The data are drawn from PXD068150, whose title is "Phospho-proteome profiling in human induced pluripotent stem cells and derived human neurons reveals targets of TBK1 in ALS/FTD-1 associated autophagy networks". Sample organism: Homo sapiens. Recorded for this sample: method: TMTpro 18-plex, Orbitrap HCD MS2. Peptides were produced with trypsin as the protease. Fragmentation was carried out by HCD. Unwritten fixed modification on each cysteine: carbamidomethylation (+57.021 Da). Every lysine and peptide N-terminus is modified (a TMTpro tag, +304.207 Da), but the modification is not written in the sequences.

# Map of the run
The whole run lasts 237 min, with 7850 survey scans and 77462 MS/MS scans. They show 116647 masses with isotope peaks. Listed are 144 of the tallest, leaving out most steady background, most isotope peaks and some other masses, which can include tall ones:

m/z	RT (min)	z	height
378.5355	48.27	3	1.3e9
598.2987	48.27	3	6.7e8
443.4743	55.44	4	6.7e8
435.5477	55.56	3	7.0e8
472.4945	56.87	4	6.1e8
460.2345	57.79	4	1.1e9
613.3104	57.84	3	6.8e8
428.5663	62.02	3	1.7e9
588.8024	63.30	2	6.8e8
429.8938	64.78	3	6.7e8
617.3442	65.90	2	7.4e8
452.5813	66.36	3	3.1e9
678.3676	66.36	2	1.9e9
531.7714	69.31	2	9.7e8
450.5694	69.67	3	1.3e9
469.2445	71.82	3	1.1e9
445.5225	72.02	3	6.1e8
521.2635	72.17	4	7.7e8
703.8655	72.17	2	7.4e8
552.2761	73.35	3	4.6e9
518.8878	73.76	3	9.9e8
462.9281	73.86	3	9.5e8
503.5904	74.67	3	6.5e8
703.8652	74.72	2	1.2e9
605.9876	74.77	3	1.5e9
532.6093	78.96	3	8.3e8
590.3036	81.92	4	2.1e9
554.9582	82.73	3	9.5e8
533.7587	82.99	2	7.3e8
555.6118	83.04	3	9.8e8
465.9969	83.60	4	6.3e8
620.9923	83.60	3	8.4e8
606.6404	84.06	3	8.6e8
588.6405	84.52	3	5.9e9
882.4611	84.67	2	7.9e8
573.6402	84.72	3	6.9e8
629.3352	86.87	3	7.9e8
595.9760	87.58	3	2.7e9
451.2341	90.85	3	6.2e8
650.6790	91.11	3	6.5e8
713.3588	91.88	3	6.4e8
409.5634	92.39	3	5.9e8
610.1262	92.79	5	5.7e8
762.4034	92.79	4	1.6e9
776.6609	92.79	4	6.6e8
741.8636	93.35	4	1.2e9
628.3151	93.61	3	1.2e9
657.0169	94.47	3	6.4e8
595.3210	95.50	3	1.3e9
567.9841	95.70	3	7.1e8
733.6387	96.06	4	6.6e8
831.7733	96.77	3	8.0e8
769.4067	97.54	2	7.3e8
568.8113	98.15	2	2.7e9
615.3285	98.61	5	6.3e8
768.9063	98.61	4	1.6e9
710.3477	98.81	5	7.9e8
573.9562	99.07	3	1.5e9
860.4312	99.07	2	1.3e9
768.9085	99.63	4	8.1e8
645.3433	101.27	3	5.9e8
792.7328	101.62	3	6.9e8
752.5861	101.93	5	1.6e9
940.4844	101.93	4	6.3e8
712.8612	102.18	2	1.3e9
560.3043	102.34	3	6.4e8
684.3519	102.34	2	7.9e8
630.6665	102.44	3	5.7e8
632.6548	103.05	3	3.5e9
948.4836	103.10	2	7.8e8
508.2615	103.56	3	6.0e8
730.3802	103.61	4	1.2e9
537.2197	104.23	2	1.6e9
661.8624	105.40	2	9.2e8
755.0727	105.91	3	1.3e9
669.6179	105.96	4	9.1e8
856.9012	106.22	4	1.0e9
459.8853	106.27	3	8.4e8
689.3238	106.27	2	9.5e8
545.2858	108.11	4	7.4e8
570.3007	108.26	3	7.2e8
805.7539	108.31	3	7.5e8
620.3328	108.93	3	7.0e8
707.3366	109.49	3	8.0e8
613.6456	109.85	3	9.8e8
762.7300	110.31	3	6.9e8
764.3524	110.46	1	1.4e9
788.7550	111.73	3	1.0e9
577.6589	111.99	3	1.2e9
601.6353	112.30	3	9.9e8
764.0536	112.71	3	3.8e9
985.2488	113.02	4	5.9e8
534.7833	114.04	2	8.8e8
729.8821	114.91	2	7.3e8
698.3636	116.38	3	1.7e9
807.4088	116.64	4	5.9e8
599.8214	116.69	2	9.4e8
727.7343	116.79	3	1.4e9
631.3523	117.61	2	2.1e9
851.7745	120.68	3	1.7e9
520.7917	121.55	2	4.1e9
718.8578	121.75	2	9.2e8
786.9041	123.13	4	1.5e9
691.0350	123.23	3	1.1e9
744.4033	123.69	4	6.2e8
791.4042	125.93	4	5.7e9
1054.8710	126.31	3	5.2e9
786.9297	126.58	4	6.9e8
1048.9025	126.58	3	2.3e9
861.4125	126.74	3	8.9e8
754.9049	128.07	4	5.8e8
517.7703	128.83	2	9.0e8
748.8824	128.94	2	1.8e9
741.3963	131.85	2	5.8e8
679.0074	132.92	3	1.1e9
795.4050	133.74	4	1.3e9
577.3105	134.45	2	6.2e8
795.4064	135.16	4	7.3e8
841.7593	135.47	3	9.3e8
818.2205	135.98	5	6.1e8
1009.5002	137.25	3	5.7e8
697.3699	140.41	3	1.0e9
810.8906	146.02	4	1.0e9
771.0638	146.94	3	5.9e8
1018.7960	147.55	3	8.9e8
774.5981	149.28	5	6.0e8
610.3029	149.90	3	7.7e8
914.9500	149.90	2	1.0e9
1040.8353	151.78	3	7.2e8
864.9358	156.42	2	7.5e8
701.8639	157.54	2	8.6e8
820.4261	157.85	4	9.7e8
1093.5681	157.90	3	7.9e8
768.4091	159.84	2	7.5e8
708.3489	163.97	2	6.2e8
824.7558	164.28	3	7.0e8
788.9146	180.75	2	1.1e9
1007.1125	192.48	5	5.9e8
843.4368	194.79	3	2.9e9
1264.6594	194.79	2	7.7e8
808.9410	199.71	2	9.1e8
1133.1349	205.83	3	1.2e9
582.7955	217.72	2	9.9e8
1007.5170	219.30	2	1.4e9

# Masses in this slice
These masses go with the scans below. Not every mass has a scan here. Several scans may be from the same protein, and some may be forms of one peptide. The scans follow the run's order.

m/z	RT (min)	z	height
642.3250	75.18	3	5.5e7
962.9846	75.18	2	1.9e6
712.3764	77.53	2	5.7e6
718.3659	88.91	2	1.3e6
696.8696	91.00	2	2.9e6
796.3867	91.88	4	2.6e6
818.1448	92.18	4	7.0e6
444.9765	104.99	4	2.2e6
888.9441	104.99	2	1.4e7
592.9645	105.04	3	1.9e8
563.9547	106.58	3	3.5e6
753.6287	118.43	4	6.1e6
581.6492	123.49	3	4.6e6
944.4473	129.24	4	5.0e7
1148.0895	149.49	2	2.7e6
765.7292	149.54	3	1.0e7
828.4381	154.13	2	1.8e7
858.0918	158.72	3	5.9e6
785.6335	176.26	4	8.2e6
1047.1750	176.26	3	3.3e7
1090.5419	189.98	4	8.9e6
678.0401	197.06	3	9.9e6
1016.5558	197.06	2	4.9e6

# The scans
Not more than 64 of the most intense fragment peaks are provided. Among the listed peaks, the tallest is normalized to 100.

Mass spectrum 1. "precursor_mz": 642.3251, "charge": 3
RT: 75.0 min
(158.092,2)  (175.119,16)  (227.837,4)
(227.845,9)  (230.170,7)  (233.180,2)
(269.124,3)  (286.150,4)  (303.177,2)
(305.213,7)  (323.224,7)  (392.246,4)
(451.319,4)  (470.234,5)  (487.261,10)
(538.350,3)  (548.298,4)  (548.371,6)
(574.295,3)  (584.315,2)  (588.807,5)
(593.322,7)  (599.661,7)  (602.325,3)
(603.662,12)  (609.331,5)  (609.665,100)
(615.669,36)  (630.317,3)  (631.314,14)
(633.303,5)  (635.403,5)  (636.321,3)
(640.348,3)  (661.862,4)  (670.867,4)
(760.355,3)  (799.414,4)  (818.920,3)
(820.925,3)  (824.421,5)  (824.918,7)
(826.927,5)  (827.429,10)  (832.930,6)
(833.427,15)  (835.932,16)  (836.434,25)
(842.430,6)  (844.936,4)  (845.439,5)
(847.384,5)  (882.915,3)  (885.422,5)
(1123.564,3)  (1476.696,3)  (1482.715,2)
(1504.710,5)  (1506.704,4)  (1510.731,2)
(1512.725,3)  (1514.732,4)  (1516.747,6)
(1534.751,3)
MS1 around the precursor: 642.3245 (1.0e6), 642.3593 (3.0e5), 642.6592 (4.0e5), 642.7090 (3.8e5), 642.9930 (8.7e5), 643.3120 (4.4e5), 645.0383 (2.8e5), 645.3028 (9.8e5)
Peak identities: 175.119 is y1 +R, 303.177 is y2 +Q, 487.261 is y4 +PS, 574.295 is y5 +S, 631.314 is y6 +G, 760.355 is y7 +E, 847.384 is y8 +S, 640.348 is y9^2+ +K, 392.246 is b1 +S, 158.092 is y1-17, 286.150 is y2-17, 470.234 is y4-17, 548.298 is b3-98, 670.867 is b8-98^2+, 609.665 is precursor-98^3+, 636.321 is precursor-18^3+, 305.213 is whole tag
Proposed peptides:
  SSS[Phospho]KSEGSPSQR | 50%
  SS[Phospho]SKSEGSPSQR | 45%
Same sequence; the site is what is uncertain.
Protein: Isoform 3 of Mitogen-activated protein kinase kinase kinase kinase 4 (MAP4K4, O95819-3) (or a close relative)

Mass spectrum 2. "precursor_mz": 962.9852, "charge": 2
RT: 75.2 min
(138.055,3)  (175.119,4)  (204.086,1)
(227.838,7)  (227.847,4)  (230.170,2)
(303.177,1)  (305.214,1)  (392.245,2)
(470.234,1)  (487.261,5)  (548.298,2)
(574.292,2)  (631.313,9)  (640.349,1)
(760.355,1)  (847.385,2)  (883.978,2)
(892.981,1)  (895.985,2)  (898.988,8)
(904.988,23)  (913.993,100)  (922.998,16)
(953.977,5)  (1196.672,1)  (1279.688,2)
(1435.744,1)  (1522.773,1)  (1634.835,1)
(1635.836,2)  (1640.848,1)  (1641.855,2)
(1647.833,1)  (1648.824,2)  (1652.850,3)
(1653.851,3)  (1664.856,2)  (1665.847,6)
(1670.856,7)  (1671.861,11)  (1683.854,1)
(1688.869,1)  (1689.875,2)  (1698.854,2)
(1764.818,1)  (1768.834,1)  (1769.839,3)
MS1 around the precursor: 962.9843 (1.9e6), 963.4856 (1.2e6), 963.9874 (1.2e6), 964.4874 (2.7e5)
Peak identities: 175.119 is y1 +R, 303.177 is y2 +Q, 487.261 is y4 +PS, 574.292 is y5 +S, 631.313 is y6 +G, 760.355 is y7 +E, 847.385 is y8 +S, 1279.688 is y9 +K, 640.349 is y9^2+, 392.245 is b1 +S, 470.234 is y4-17, 1435.744 is y11-98, 548.298 is b3-98, 1196.672 is b6-98, 913.993 is precursor-98^2+, 953.977 is precursor-18^2+, 305.214 is whole tag
Proposed peptides:
  SSS[Phospho]KSEGSPSQR | 50%
  SS[Phospho]SKSEGSPSQR | 45%
Same sequence; the site is what is uncertain.
Protein: Isoform 3 of Mitogen-activated protein kinase kinase kinase kinase 4 (MAP4K4, O95819-3) (or a close relative)

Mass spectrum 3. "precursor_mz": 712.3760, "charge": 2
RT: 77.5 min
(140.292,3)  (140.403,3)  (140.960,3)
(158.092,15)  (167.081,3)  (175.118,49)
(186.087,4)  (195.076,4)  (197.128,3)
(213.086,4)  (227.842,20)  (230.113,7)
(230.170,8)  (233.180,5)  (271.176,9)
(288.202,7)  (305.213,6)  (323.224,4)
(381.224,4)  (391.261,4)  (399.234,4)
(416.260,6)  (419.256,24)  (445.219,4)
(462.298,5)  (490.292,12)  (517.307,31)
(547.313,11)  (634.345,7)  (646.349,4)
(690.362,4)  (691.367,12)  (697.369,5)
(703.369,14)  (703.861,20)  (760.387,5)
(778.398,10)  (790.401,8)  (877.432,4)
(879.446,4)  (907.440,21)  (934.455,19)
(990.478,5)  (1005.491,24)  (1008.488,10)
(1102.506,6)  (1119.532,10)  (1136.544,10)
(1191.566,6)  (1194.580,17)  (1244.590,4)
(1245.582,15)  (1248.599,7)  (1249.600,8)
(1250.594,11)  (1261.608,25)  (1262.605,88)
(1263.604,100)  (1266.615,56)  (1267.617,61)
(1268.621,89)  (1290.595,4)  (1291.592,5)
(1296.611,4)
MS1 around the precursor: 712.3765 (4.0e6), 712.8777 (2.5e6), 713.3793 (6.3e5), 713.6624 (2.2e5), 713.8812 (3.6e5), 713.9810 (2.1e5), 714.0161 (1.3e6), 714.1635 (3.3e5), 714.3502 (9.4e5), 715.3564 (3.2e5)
Peak identities: 175.118 is y1 +R, 288.202 is y2 +L, 416.260 is y3 +Q, 517.307 is y4 +T, 646.349 is y5 +E, 790.401 is y7 +GS, 877.432 is y8 +S, 934.455 is y9 +G, 1005.491 is y10 +A, 419.256 is b1 +N, 490.292 is b2 +A, 547.313 is b3 +G, 634.345 is b4 +S, 691.367 is b5 +G, 778.398 is b6 +S, 907.440 is b7 +E, 1008.488 is b8 +T, 1136.544 is b9 +Q, 158.092 is y1-17, 271.176 is y2-17, 399.234 is y3-17, 760.387 is b6-18, 990.478 is b8-18, 391.261 is a1, 462.298 is a2, 879.446 is a7, 703.369 is precursor-18^2+, 703.861 is precursor-17^2+, 305.213 is whole tag
Proposed peptides:
  NAGSGSETQLR | 99%
Protein: Nucleolar MIF4G domain-containing protein 1 (NOM1, Q5C9Z4)

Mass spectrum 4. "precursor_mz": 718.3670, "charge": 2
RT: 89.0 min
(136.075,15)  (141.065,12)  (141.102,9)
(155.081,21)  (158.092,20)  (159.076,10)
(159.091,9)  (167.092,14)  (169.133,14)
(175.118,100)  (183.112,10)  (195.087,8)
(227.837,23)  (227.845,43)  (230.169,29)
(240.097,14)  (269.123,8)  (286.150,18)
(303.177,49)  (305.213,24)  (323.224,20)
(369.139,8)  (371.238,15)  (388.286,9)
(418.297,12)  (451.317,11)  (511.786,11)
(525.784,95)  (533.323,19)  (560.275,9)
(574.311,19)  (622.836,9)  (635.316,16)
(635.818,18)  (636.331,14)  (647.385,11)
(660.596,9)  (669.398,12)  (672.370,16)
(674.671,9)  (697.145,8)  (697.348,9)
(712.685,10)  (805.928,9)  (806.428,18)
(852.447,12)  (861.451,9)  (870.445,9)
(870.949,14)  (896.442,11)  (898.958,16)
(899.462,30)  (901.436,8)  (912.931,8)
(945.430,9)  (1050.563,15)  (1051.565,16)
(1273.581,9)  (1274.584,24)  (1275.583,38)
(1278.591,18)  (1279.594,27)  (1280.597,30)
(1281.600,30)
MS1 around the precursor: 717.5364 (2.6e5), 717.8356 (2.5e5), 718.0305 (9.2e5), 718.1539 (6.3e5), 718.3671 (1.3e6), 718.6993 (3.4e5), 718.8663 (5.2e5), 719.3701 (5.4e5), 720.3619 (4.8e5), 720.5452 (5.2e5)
Peak identities: 175.118 is y1 +R, 303.177 is y2 +Q, 560.275 is y4 +QE, 945.430 is y7 +QQE, 158.092 is y1-17, 286.150 is y2-17, 159.091 is imm(W), 305.213 is whole tag
Proposed peptides:
  WQQEQEQR | 99%
Protein: BTB/POZ domain-containing protein KCTD15 (KCTD15, Q96SI1)

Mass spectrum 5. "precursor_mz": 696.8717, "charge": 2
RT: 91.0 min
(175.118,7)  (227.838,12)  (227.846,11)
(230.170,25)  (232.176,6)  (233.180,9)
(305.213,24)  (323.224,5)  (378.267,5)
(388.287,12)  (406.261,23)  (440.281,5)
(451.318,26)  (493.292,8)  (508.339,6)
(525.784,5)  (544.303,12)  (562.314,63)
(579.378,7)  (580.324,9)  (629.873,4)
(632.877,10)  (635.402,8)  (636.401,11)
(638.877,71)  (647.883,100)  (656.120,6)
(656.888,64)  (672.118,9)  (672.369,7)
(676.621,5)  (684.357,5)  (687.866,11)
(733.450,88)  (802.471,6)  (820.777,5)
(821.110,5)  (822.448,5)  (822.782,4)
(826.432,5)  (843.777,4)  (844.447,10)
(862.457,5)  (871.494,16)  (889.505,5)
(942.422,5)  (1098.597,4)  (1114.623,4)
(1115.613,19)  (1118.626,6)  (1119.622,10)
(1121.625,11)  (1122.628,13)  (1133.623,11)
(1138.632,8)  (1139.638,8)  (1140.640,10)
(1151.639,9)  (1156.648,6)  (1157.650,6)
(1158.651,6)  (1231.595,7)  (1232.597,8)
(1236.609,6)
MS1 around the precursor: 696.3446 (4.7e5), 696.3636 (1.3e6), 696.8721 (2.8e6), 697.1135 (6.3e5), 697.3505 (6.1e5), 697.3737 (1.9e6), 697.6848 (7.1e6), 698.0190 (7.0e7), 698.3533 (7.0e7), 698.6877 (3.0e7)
Peak identities: 451.318 is y1 +K, 579.378 is y2 +Q, 636.401 is y3 +G, 733.450 is y4 +P, 406.261 is b1 +T, 493.292 is b2 +S, 942.422 is b6, 802.471 is y5-98, 889.505 is y6-98, 562.314 is b3-98, 844.447 is b6-98, 378.267 is a1, 647.883 is precursor-98^2+, 687.866 is precursor-18^2+, 305.213 is whole tag
Proposed peptides:
  TSS[Phospho]PGQK | 99%
Protein: Transcription initiation factor TFIID subunit 3 (TAF3, Q5VWG9)

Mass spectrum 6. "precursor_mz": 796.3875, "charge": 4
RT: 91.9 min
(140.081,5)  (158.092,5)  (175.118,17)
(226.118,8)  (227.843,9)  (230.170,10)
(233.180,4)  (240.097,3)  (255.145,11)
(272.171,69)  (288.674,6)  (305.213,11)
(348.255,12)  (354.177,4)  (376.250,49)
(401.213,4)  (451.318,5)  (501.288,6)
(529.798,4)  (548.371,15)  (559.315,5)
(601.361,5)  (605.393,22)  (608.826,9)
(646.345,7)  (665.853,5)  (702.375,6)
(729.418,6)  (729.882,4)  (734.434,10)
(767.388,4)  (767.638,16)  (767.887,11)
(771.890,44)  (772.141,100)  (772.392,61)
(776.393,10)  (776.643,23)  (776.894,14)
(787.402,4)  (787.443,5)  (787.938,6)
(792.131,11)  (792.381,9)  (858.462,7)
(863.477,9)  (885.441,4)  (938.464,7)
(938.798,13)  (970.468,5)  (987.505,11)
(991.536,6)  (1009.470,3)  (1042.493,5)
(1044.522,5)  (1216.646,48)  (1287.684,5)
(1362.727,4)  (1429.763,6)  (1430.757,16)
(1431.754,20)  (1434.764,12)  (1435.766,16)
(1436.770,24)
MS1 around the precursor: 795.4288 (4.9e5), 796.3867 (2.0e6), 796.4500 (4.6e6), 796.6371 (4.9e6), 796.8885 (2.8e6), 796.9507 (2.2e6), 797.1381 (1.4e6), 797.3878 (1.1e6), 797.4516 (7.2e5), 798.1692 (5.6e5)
Peak identities: 175.118 is y1 +R, 272.171 is y2 +P, 401.213 is y3 +E, 702.375 is y6 +TSI, 288.674 is b2^2+ +RD, 501.288 is b6^2+, 529.798 is b7^2+ +G, 665.853 is b10^2+ +SGQ, 729.882 is b11^2+ +Q, 158.092 is y1-17, 255.145 is y2-17, 885.441 is y8-98, 970.468 is y18-98^2+, 1042.493 is y20-98^2+, 559.315 is b2-17, 646.345 is b3-17, 771.890 is precursor-98^4+, 792.131 is precursor-17^4+, 305.213 is whole tag, 772.141 is precursor-98^4+ 13C, 772.392 is precursor-98^4+ 13C2, 792.381 is precursor-17^4+ 13C
Proposed peptides:
  RDSPLQGSGQQNSQAGQRNS[Phospho]TSIEPR | 75%
  RDSPLQGSGQQNS[Phospho]QAGQRNSTSIEPR | 5%
  other | 20%
Same sequence; the site is what is uncertain.
Protein: a variant or close relative of Isoform 3 of Mitogen-activated protein kinase kinase kinase kinase 4 (MAP4K4, O95819-3)
Looks chimeric with: APQQEEGPK/2 at m/z 796.45, with 451.318 is y1, 548.371 is y2, 601.361 is b3, 605.393 is y3, 729.418 is b4, 734.434 is y4, 858.462 is b5, 863.477 is y5, 987.505 is b6, 991.536 is y6, 1044.522 is b7, 1216.646 is y8

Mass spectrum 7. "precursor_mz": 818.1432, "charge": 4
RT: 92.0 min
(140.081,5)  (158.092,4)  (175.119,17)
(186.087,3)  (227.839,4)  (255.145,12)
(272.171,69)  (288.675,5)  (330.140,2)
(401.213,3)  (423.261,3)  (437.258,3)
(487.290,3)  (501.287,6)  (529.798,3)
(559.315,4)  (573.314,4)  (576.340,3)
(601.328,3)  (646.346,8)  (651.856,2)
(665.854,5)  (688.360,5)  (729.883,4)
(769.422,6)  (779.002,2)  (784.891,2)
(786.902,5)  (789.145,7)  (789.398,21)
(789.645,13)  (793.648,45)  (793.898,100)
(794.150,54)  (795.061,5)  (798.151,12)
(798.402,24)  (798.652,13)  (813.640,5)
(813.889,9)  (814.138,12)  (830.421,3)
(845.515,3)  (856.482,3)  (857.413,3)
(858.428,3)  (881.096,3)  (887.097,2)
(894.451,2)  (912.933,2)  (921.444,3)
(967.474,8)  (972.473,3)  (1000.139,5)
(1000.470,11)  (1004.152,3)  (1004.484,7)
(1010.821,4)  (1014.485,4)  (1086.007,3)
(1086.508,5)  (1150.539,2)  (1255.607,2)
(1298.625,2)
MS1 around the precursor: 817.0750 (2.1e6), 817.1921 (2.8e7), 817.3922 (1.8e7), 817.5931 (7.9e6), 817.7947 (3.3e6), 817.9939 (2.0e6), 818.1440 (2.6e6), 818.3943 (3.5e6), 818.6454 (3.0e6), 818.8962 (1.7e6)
Peak identities: 175.119 is y1 +R, 272.171 is y2 +P, 401.213 is y3 +E, 601.328 is y5 +SI, 688.360 is y6 +S, 576.340 is b2 +RD, 288.675 is b2^2+, 437.258 is b5^2+ +SPL, 501.287 is b6^2+ +Q, 529.798 is b7^2+ +G, 573.314 is b8^2+ +S, 665.854 is b10^2+ +GQ, 729.883 is b11^2+ +Q, 786.902 is b12^2+ +N, 830.421 is b13^2+ +S, 894.451 is b14^2+ +Q, 1000.139 is b25^3+, 158.092 is y1-17, 255.145 is y2-17, 858.428 is y8-98, 972.473 is y9-98, 857.413 is y16-98^2+, 1086.007 is y21-98^2+, 1298.625 is y25-98^2+, 559.315 is b2-17, 646.346 is b3-17, 856.482 is b5-17, 793.648 is precursor-98^4+, 813.640 is precursor-18^4+, 813.889 is precursor-17^4+, 186.087 is int QG, 330.140 is int QNS, 793.898 is precursor-98^4+ 13C, 794.150 is precursor-98^4+ 13C2, 814.138 is precursor-17^4+ 13C, 1000.470 is b25^3+ 13C, 1086.508 is y21-98^2+ 13C
Proposed peptides:
  RDSPLQGSGQQNSQAGQRNS[Phospho]TSSIEPR | 95%
Protein: Isoform 3 of Mitogen-activated protein kinase kinase kinase kinase 4 (MAP4K4, O95819-3) (or a close relative)

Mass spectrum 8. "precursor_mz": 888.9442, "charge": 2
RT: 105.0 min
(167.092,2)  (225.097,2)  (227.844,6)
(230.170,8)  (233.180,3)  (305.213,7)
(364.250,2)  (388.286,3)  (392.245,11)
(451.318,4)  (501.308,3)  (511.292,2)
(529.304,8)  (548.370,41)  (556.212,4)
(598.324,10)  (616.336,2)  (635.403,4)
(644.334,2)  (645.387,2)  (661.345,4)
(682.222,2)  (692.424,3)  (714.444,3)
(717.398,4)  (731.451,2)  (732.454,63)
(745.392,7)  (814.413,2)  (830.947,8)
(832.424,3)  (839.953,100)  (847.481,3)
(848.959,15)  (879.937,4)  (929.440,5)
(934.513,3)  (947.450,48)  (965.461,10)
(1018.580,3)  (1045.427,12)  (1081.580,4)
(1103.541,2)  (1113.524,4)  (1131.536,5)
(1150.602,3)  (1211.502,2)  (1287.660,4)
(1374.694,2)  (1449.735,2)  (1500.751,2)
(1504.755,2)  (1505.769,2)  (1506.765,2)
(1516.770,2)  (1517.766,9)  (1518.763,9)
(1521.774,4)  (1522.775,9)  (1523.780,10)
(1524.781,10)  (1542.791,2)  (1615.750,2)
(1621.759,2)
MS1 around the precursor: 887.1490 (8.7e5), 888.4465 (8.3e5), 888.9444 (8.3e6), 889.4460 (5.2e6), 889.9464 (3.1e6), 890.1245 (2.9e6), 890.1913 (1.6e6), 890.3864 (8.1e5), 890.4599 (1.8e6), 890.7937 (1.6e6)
Peak identities: 451.318 is y1 +K, 548.370 is y2 +P, 635.403 is y3 +S, 732.454 is y4 +P, 847.481 is y5 +D, 934.513 is y6 +S, 1081.580 is y7 +F, 392.245 is b1 +S, 529.304 is b2 +H, 1045.427 is b6, 714.444 is y4-18, 1150.602 is y8-98, 1287.660 is y9-98, 644.334 is y9-98^2+, 511.292 is b2-18, 598.324 is b3-98, 745.392 is b4-98, 832.424 is b5-98, 947.450 is b6-98, 1131.536 is b8-98, 1211.502 is b8-18, 364.250 is a1, 501.308 is a2, 839.953 is precursor-98^2+, 879.937 is precursor-18^2+, 305.213 is whole tag
Proposed peptides:
  SHS[Phospho]FSDPSPK | 98%
Protein: Isoform 3 of Mitogen-activated protein kinase kinase kinase kinase 4 (MAP4K4, O95819-3) (or a close relative)

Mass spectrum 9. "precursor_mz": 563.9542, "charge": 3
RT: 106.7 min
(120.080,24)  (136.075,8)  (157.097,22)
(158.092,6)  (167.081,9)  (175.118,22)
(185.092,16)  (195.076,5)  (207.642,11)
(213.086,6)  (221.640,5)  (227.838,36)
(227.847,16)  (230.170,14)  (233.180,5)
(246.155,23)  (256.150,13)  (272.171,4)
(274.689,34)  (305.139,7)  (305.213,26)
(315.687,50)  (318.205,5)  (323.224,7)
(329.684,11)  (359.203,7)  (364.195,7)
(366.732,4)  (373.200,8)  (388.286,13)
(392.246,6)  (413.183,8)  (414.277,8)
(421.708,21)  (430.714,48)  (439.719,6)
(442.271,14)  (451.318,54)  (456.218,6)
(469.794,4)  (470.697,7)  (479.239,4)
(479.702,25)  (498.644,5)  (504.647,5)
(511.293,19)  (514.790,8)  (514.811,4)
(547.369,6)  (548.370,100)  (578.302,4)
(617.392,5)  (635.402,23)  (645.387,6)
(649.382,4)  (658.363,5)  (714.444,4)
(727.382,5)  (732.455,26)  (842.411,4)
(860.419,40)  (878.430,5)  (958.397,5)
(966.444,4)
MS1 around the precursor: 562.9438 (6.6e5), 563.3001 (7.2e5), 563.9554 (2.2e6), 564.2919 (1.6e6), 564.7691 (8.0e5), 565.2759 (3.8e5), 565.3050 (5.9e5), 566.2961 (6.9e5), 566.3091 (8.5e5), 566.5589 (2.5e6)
Against scan 8, the neutral mass is about 87.03 Da lighter. Shared peaks include that scan's y1, y2, y3 and y4. Moved by the same mass: scan 8's b2 to 442.271 (b1 here), b6 to 958.397 (b5 here).
Peak identities: 451.318 is y1 +K, 548.370 is y2 +P, 274.689 is y2^2+, 635.402 is y3 +S, 318.205 is y3^2+, 732.455 is y4 +P, 366.732 is y4^2+, 442.271 is b1 +H, 221.640 is b1^2+, 305.139 is b2^2+ +S[Phospho], 958.397 is b5 +FSD, 479.702 is b5^2+, 617.392 is y3-18, 714.444 is y4-18, 511.293 is b2-98, 256.150 is b2-98^2+, 658.363 is b3-98, 329.684 is b3-98^2+, 373.200 is b4-98^2+, 413.183 is b4-18^2+, 860.419 is b5-98, 430.714 is b5-98^2+, 470.697 is b5-18^2+, 479.239 is b6-98^2+, 414.277 is a1, 157.097 is int PS-28, 167.081 is int PS-18, 185.092 is int PS, 213.086 is int DP, 120.080 is imm(F), 305.213 is whole tag
Proposed peptides:
  HS[Phospho]FSDPSPK | 99%
Protein: Isoform 3 of Mitogen-activated protein kinase kinase kinase kinase 4 (MAP4K4, O95819-3) (or a close relative)

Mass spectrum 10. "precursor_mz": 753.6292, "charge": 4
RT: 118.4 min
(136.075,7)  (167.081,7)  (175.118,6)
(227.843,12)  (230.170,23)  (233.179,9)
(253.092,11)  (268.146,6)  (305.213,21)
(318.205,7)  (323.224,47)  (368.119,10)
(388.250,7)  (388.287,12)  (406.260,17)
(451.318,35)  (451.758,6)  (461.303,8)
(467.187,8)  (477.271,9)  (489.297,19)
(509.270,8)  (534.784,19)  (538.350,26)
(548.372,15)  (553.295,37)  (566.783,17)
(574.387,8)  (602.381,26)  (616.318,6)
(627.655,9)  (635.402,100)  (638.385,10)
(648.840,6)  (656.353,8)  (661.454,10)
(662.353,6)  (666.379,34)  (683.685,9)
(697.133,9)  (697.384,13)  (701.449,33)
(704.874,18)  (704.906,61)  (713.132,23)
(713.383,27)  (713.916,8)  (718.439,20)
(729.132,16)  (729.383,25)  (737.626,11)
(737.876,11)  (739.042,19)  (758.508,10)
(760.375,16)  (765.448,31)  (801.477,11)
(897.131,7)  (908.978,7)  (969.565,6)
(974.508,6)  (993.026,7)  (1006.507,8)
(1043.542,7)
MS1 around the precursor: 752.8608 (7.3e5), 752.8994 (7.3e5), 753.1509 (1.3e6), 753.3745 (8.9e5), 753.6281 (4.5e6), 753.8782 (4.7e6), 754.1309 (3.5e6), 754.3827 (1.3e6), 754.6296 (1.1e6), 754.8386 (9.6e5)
Peak identities: 406.260 is b1 +T, 553.295 is b2 +M[Oxidation], 666.379 is b3 +I, 765.448 is b4 +V, 451.758 is b5^2+ +H, 509.270 is b6^2+ +D, 566.783 is b7^2+ +D, 616.318 is b8^2+ +V, 489.297 is b2-64, 602.381 is b3-64, 701.449 is b4-64, 638.385 is a3, 305.213 is whole tag
Proposed peptides:
  TM[Oxidation]IVHDDVESEPAMTPSKEGTL | 60%
  other | 40%
Protein: Isoform 3 of Mitogen-activated protein kinase kinase kinase kinase 4 (MAP4K4, O95819-3) (or a close relative), if the peptide is right

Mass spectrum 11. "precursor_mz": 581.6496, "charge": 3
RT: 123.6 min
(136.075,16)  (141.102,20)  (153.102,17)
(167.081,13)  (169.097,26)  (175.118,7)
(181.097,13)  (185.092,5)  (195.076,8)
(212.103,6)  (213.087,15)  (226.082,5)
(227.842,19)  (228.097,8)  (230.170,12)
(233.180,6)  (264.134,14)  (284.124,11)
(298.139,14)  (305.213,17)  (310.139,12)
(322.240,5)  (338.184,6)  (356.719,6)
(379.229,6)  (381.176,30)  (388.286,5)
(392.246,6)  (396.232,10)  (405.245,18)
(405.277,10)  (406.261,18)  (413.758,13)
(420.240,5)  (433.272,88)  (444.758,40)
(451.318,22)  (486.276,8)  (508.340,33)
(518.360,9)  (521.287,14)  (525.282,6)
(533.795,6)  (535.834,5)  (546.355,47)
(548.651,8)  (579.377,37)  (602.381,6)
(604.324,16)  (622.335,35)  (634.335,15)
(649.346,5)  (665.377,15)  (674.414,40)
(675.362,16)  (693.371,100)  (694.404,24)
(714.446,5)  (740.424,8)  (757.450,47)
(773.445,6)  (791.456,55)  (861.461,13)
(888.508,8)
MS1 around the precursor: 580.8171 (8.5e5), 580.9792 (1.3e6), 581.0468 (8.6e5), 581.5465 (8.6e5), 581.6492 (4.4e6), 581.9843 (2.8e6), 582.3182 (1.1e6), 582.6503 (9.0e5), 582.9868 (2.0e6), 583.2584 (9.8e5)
Peak identities: 451.318 is y1 +K, 508.340 is y2 +G, 579.377 is y3 +A, 694.404 is y4 +D, 791.456 is y5 +P, 396.232 is y5^2+, 888.508 is y6 +P, 444.758 is y6^2+, 433.272 is b1 +Q, 546.355 is b2 +I, 674.414 is b3 +Q, 773.445 is y5-18, 486.276 is y7-98^2+, 757.450 is b4-98, 405.277 is a1, 518.360 is a2, 185.092 is int PD-28, 213.087 is int PD, 284.124 is int PDA, 310.139 is int PPD, 381.176 is int PPDA, 305.213 is whole tag
Proposed peptides:
  QIQT[Phospho]PPDAGK | 99%
Protein: Transcription initiation factor TFIID subunit 3 (TAF3, Q5VWG9)

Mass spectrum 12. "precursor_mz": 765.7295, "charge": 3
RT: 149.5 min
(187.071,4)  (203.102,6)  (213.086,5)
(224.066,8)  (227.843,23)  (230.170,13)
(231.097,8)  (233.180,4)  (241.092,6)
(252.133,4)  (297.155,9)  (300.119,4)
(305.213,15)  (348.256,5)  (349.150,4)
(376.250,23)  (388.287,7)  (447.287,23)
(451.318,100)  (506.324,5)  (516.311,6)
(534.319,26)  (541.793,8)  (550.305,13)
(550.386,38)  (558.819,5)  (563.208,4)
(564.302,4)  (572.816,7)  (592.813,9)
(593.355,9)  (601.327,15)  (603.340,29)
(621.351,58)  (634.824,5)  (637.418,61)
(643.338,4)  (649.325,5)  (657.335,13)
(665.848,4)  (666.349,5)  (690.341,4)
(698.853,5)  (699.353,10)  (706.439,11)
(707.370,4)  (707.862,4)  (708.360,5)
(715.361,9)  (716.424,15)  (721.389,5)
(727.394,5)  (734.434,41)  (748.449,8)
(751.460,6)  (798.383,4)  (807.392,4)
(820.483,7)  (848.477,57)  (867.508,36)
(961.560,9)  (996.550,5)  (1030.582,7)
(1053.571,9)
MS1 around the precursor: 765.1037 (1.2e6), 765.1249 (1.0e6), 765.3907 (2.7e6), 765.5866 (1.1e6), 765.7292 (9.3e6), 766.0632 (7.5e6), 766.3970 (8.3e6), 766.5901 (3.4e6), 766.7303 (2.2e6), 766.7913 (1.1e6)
Peak identities: 451.318 is y1 +K, 550.386 is y2 +V, 637.418 is y3 +S, 867.508 is y5 +TE, 996.550 is y6 +E, 1053.571 is y7 +G, 376.250 is b1 +A, 447.287 is b2 +A, 534.319 is b3 +S, 621.351 is b4 +S, 734.434 is b5 +L, 848.477 is b6 +N, 961.560 is b7 +L, 748.449 is y4-18, 516.311 is b3-18, 603.340 is b4-18, 716.424 is b5-18, 1030.582 is b8-98, 348.256 is a1, 506.324 is a3, 593.355 is a4, 706.439 is a5, 820.483 is a6, 187.071 is int GE, 203.102 is int ET-28, 213.086 is int ET-18, 231.097 is int ET, 305.213 is whole tag
Proposed peptides:
  AASSLNLS[Phospho]NGETESVK | 99%
Protein: Isoform 3 of Mitogen-activated protein kinase kinase kinase kinase 4 (MAP4K4, O95819-3) (or a close relative)

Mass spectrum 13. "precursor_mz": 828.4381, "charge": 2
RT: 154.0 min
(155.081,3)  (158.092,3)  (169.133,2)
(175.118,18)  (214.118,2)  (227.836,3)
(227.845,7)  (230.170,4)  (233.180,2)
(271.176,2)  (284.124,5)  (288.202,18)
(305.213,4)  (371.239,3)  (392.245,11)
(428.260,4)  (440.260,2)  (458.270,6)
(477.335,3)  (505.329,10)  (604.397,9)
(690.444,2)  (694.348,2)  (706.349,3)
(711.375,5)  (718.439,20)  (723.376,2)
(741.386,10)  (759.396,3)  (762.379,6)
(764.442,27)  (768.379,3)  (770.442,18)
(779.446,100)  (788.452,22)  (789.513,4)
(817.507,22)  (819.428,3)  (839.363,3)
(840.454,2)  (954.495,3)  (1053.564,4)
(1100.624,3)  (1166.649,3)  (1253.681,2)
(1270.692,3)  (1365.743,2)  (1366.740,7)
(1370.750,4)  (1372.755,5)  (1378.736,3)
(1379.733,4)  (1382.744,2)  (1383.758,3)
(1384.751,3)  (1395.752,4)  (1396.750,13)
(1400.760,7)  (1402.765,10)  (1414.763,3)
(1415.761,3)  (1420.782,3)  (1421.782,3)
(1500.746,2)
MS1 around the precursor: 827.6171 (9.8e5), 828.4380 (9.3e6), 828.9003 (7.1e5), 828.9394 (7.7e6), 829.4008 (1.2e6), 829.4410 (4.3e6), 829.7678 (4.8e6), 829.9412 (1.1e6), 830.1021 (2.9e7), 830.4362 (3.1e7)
Peak identities: 175.118 is y1 +R, 288.202 is y2 +L, 839.363 is y7, 392.245 is b1 +S, 505.329 is b2 +I, 604.397 is b3 +V, 718.439 is b4 +N, 817.507 is b5 +V, 1100.624 is b8 +PGE, 158.092 is y1-17, 271.176 is y2-17, 371.239 is y3-98, 458.270 is y4-98, 741.386 is y7-98, 840.454 is y8-98, 954.495 is y9-98, 1053.564 is y10-98, 1166.649 is y11-98, 1270.692 is b10-98, 477.335 is a2, 690.444 is a4, 789.513 is a5, 779.446 is precursor-98^2+, 819.428 is precursor-18^2+, 155.081 is int PG, 214.118 is int VN, 284.124 is int PGE, 305.213 is whole tag
Proposed peptides:
  SIVNVPGEST[Phospho]LR | 80%
  SIVNVPGES[Phospho]TLR | 15%
Same sequence; the site is what is uncertain.
Protein: Isoform 3 of Mitogen-activated protein kinase kinase kinase kinase 4 (MAP4K4, O95819-3) (or a close relative)

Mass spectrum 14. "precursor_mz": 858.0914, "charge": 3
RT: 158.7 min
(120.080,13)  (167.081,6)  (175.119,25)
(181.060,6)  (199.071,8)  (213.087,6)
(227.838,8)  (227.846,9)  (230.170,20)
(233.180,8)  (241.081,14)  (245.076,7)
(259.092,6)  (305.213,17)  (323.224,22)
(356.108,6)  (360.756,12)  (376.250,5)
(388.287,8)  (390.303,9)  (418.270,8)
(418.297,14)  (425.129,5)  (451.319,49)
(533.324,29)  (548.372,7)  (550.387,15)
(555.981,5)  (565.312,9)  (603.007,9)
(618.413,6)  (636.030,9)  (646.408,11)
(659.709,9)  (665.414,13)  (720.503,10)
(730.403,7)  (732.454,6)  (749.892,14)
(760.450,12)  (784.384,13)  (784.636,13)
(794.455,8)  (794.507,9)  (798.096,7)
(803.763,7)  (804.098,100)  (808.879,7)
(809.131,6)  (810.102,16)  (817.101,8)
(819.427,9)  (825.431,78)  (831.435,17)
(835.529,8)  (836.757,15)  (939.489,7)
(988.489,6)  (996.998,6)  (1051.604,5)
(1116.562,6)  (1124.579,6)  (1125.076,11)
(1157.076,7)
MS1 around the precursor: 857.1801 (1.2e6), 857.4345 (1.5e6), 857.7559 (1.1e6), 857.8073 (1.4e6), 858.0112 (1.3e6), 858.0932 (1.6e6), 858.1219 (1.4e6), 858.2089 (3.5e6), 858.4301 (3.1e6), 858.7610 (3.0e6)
Peak identities: 175.119 is y1 +R, 720.503 is y3 +LK, 360.756 is y3^2+, 835.529 is y4 +D, 418.270 is y4^2+, 1051.604 is y6 +TD, 749.892 is y10^2+, 418.297 is b1 +I, 533.324 is b2 +D, 646.408 is b3 +I, 760.450 is b4 +N, 390.303 is a1, 618.413 is a3, 732.454 is a4, 825.431 is precursor-98^3+, 836.757 is precursor-64^3+, 120.080 is imm(F), 305.213 is whole tag
Proposed peptides:
  IDINM[Oxidation]S[Phospho]GFNETDDLKR | 99%
Protein: Plastin-3 (PLS3, P13797)

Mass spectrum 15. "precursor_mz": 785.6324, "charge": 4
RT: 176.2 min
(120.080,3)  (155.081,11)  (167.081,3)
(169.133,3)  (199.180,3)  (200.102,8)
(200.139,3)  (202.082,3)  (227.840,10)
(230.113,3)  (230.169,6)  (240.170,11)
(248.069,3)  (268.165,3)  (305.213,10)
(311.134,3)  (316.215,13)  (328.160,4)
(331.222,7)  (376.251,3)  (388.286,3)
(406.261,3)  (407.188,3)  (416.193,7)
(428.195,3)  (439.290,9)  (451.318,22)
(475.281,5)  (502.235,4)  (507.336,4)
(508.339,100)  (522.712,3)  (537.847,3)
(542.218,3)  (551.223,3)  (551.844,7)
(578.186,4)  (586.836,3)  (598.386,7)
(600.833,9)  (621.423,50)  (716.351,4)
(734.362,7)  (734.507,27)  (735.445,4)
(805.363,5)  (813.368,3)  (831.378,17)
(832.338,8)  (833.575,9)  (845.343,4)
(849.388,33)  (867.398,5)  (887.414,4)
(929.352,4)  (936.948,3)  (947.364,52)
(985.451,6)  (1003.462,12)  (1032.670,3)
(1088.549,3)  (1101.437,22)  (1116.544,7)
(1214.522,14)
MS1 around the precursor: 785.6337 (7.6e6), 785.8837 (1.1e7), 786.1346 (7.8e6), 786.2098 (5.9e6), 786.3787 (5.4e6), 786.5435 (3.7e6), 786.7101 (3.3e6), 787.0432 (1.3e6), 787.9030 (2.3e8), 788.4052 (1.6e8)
Peak identities: 451.318 is y1 +K, 508.339 is y2 +G, 621.423 is y3 +L, 734.507 is y4 +L, 833.575 is y5 +V, 1032.670 is y7 +AQ, 406.261 is b1 +T, 832.338 is b5, 947.364 is b6 +D, 1101.437 is b8 +PG, 1214.522 is b9 +I, 475.281 is b2-98, 734.362 is b5-98, 849.388 is b6-98, 929.352 is b6-18, 1003.462 is b8-98, 1116.544 is b9-98, 155.081 is int PG, 200.102 is int QA, 202.082 is int SN, 230.113 is int TQ, 248.069 is int CS, 268.165 is int PGI, 328.160 is int QAQ, 428.195 is int PGIC, 305.213 is whole tag
Proposed peptides:
  TS[Phospho]GSDDPGICSNTDSTQAQVLLGK | 60%
  TSGS[Phospho]DDPGICSNTDSTQAQVLLGK | 35%
Same sequence; the site is what is uncertain.
Protein: EH domain-binding protein 1 (EHBP1, Q8NDI1)

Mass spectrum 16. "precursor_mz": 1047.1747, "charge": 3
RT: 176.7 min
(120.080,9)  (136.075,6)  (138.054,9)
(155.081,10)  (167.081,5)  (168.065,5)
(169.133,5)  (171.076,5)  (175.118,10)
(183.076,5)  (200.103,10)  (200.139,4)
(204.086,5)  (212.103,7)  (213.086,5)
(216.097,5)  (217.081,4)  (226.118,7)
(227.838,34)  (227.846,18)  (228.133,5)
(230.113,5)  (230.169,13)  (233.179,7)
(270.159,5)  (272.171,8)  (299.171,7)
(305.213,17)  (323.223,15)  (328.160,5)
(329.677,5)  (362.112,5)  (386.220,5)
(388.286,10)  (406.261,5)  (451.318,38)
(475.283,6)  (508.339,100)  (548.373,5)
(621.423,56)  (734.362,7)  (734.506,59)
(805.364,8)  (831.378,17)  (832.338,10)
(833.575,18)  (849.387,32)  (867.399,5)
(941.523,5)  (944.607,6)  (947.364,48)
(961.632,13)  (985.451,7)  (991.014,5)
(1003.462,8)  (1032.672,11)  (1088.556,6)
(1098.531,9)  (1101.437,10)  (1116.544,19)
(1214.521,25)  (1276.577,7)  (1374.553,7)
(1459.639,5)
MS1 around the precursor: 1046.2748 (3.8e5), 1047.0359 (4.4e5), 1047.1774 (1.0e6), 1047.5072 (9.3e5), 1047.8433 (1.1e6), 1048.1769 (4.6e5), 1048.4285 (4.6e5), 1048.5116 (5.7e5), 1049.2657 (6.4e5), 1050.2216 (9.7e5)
Peak identities: 451.318 is y1 +K, 508.339 is y2 +G, 621.423 is y3 +L, 734.506 is y4 +L, 833.575 is y5 +V, 961.632 is y6 +Q, 1032.672 is y7 +A, 406.261 is b1 +T, 832.338 is b5, 947.364 is b6 +D, 1101.437 is b8 +PG, 1214.521 is b9 +I, 1374.553 is b10 +C, 944.607 is y6-17, 1088.556 is y18-17^2+, 475.283 is b2-98, 734.362 is b5-98, 849.387 is b6-98, 1003.462 is b8-98, 1116.544 is b9-98, 1276.577 is b10-98, 155.081 is int PG, 200.103 is int QA, 200.139 is int QV-28, 212.103 is int TQ-18, 213.086 is int DP, 216.097 is int NT, 217.081 is int TD, 228.133 is int QV, 230.113 is int TQ, 299.171 is int AQV, 328.160 is int QAQ, 362.112 is int CSN, 305.213 is whole tag
Proposed peptides:
  TS[Phospho]GSDDPGICSNTDSTQAQVLLGK | 60%
  TSGS[Phospho]DDPGICSNTDSTQAQVLLGK | 35%
Same sequence; the site is what is uncertain.
Protein: EH domain-binding protein 1 (EHBP1, Q8NDI1)

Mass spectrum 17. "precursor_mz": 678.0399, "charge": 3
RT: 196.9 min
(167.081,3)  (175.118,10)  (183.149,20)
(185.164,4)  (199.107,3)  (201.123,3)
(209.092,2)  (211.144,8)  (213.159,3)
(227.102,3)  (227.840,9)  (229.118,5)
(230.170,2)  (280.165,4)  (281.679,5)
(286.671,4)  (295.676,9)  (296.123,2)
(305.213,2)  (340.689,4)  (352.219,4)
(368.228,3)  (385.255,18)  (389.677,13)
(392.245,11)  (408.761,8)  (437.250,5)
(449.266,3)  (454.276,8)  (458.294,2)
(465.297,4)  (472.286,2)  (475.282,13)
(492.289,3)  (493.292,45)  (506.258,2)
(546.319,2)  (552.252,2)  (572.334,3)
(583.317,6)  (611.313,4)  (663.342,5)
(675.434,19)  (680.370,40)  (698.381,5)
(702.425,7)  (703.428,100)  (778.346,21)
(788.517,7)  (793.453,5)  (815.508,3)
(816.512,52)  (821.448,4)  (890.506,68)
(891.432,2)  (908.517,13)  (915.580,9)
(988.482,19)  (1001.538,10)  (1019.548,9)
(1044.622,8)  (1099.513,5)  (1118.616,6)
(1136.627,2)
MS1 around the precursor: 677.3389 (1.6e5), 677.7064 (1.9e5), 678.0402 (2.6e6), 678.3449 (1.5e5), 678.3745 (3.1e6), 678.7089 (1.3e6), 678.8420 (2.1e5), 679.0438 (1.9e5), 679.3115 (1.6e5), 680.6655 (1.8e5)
Peak identities: 175.118 is y1 +R, 385.255 is y3 +PL, 552.252 is y4 +S[Phospho], 778.346 is y6 +PE, 389.677 is y6^2+, 891.432 is y7 +L, 988.482 is y8 +P, 392.245 is b1 +S, 493.292 is b2 +T, 703.428 is b4 +PL, 816.512 is b5 +L, 915.580 is b6 +V, 1044.622 is b7 +E, 368.228 is y3-17, 454.276 is y4-98, 583.317 is y5-98, 680.370 is y6-98, 340.689 is y6-98^2+, 793.453 is y7-98, 890.506 is y8-98, 1019.548 is y9-98, 1099.513 is y9-18, 1118.616 is y10-98, 475.282 is b2-18, 572.334 is b3-18, 465.297 is a2, 675.434 is a4, 788.517 is a5, 183.149 is int PL-28, 185.164 is int LV-28, 199.107 is int TP, 201.123 is int VE-28, 209.092 is int EP-18, 211.144 is int PL, 213.159 is int LV, 227.102 is int EP, 229.118 is int VE, 305.213 is whole tag
Proposed peptides:
  STPLLVEPLPES[Phospho]PLR | 99%
Protein: PDZ domain-containing protein 4 (PDZD4, Q76G19)

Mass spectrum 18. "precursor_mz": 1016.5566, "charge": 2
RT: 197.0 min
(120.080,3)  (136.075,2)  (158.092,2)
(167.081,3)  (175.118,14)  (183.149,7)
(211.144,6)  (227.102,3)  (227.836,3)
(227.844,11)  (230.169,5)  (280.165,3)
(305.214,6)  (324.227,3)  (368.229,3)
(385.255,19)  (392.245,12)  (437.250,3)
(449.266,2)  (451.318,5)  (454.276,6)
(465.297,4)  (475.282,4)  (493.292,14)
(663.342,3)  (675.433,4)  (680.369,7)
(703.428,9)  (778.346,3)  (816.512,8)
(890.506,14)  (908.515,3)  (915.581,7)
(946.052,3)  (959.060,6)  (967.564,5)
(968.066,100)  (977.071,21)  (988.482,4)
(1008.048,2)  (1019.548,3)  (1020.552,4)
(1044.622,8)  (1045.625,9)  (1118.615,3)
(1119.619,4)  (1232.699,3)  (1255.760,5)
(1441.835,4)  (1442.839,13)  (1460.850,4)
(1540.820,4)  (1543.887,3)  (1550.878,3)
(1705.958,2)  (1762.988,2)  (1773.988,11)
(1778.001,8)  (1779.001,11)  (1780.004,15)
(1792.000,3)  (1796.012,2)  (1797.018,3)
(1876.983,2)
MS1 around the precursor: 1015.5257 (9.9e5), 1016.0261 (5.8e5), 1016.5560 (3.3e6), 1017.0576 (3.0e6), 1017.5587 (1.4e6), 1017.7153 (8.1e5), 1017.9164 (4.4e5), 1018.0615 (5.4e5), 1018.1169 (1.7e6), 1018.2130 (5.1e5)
Same neutral mass as scan 17, at another charge and at about the same time. Shared peaks include that scan's b4, b5, b6, b7, y1, y3, y6 and y8.
Peak identities: 175.118 is y1 +R, 385.255 is y3 +PL, 778.346 is y6 +PES[Phospho], 988.482 is y8 +PL, 392.245 is b1 +S, 493.292 is b2 +T, 703.428 is b4 +PL, 816.512 is b5 +L, 915.581 is b6 +V, 1044.622 is b7 +E, 158.092 is y1-17, 368.229 is y3-17, 454.276 is y4-98, 680.369 is y6-98, 890.506 is y8-98, 1019.548 is y9-98, 1118.615 is y10-98, 1441.835 is y13-98, 475.282 is b2-18, 465.297 is a2, 675.433 is a4, 967.564 is precursor-98^2+, 1008.048 is precursor-17^2+, 324.227 is int PLL, 305.214 is whole tag, 1020.552 is y9-98 13C, 1045.625 is b7 13C
Proposed peptides:
  STPLLVEPLPES[Phospho]PLR | 99%
Protein: PDZ domain-containing protein 4 (PDZD4, Q76G19)

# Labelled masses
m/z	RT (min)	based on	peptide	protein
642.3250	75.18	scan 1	SSS[Phospho]KSEGSPSQR (site uncertain)	MAP4K4 (or a close relative)
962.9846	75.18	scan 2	SSS[Phospho]KSEGSPSQR (site uncertain)	MAP4K4 (or a close relative)
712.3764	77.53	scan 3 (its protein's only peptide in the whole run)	NAGSGSETQLR	NOM1 (rests on one peptide)
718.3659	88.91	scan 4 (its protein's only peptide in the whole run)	WQQEQEQR	KCTD15 (rests on one peptide)
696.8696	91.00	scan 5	TSS[Phospho]PGQK	TAF3
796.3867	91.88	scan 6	RDSPLQGSGQQNSQAGQRNS[Phospho]TSIEPR (site uncertain)	a variant or close relative of MAP4K4
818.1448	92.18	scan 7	RDSPLQGSGQQNSQAGQRNS[Phospho]TSSIEPR	MAP4K4 (or a close relative)
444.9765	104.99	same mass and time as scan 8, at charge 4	SHS[Phospho]FSDPSPK	MAP4K4 (or a close relative)
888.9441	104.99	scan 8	SHS[Phospho]FSDPSPK	MAP4K4 (or a close relative)
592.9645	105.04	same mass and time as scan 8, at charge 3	SHS[Phospho]FSDPSPK	MAP4K4 (or a close relative)
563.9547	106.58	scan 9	HS[Phospho]FSDPSPK	MAP4K4 (or a close relative)
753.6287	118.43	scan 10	TM[Oxidation]IVHDDVESEPAMTPSKEGTL (uncertain)	MAP4K4 (or a close relative), if the peptide is right
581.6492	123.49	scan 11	QIQT[Phospho]PPDAGK	TAF3
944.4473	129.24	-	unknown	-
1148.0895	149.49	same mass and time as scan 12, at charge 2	AASSLNLS[Phospho]NGETESVK	MAP4K4 (or a close relative)
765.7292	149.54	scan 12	AASSLNLS[Phospho]NGETESVK	MAP4K4 (or a close relative)
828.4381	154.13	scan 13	SIVNVPGEST[Phospho]LR (site uncertain)	MAP4K4 (or a close relative)
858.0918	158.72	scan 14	IDINM[Oxidation]S[Phospho]GFNETDDLKR	PLS3
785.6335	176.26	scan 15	TS[Phospho]GSDDPGICSNTDSTQAQVLLGK (site uncertain)	EHBP1
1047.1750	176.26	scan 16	TS[Phospho]GSDDPGICSNTDSTQAQVLLGK (site uncertain)	EHBP1
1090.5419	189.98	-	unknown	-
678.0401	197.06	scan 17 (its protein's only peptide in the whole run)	STPLLVEPLPES[Phospho]PLR	PDZD4 (rests on one peptide)
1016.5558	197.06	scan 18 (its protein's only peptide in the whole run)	STPLLVEPLPES[Phospho]PLR	PDZD4 (rests on one peptide)

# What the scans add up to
- Scans 1, 2, 6, 7, 8, 9, 12 and 13: 7 peptides of Isoform 3 of Mitogen-activated protein kinase kinase kinase kinase 4 (MAP4K4, O95819-3) or of its close relatives. Scan 10 may belong here too.
- Scans 5 and 11: 2 peptides of Transcription initiation factor TFIID subunit 3 (TAF3, Q5VWG9). These scans cover residues 276-282 and 361-370 of its 929 residues.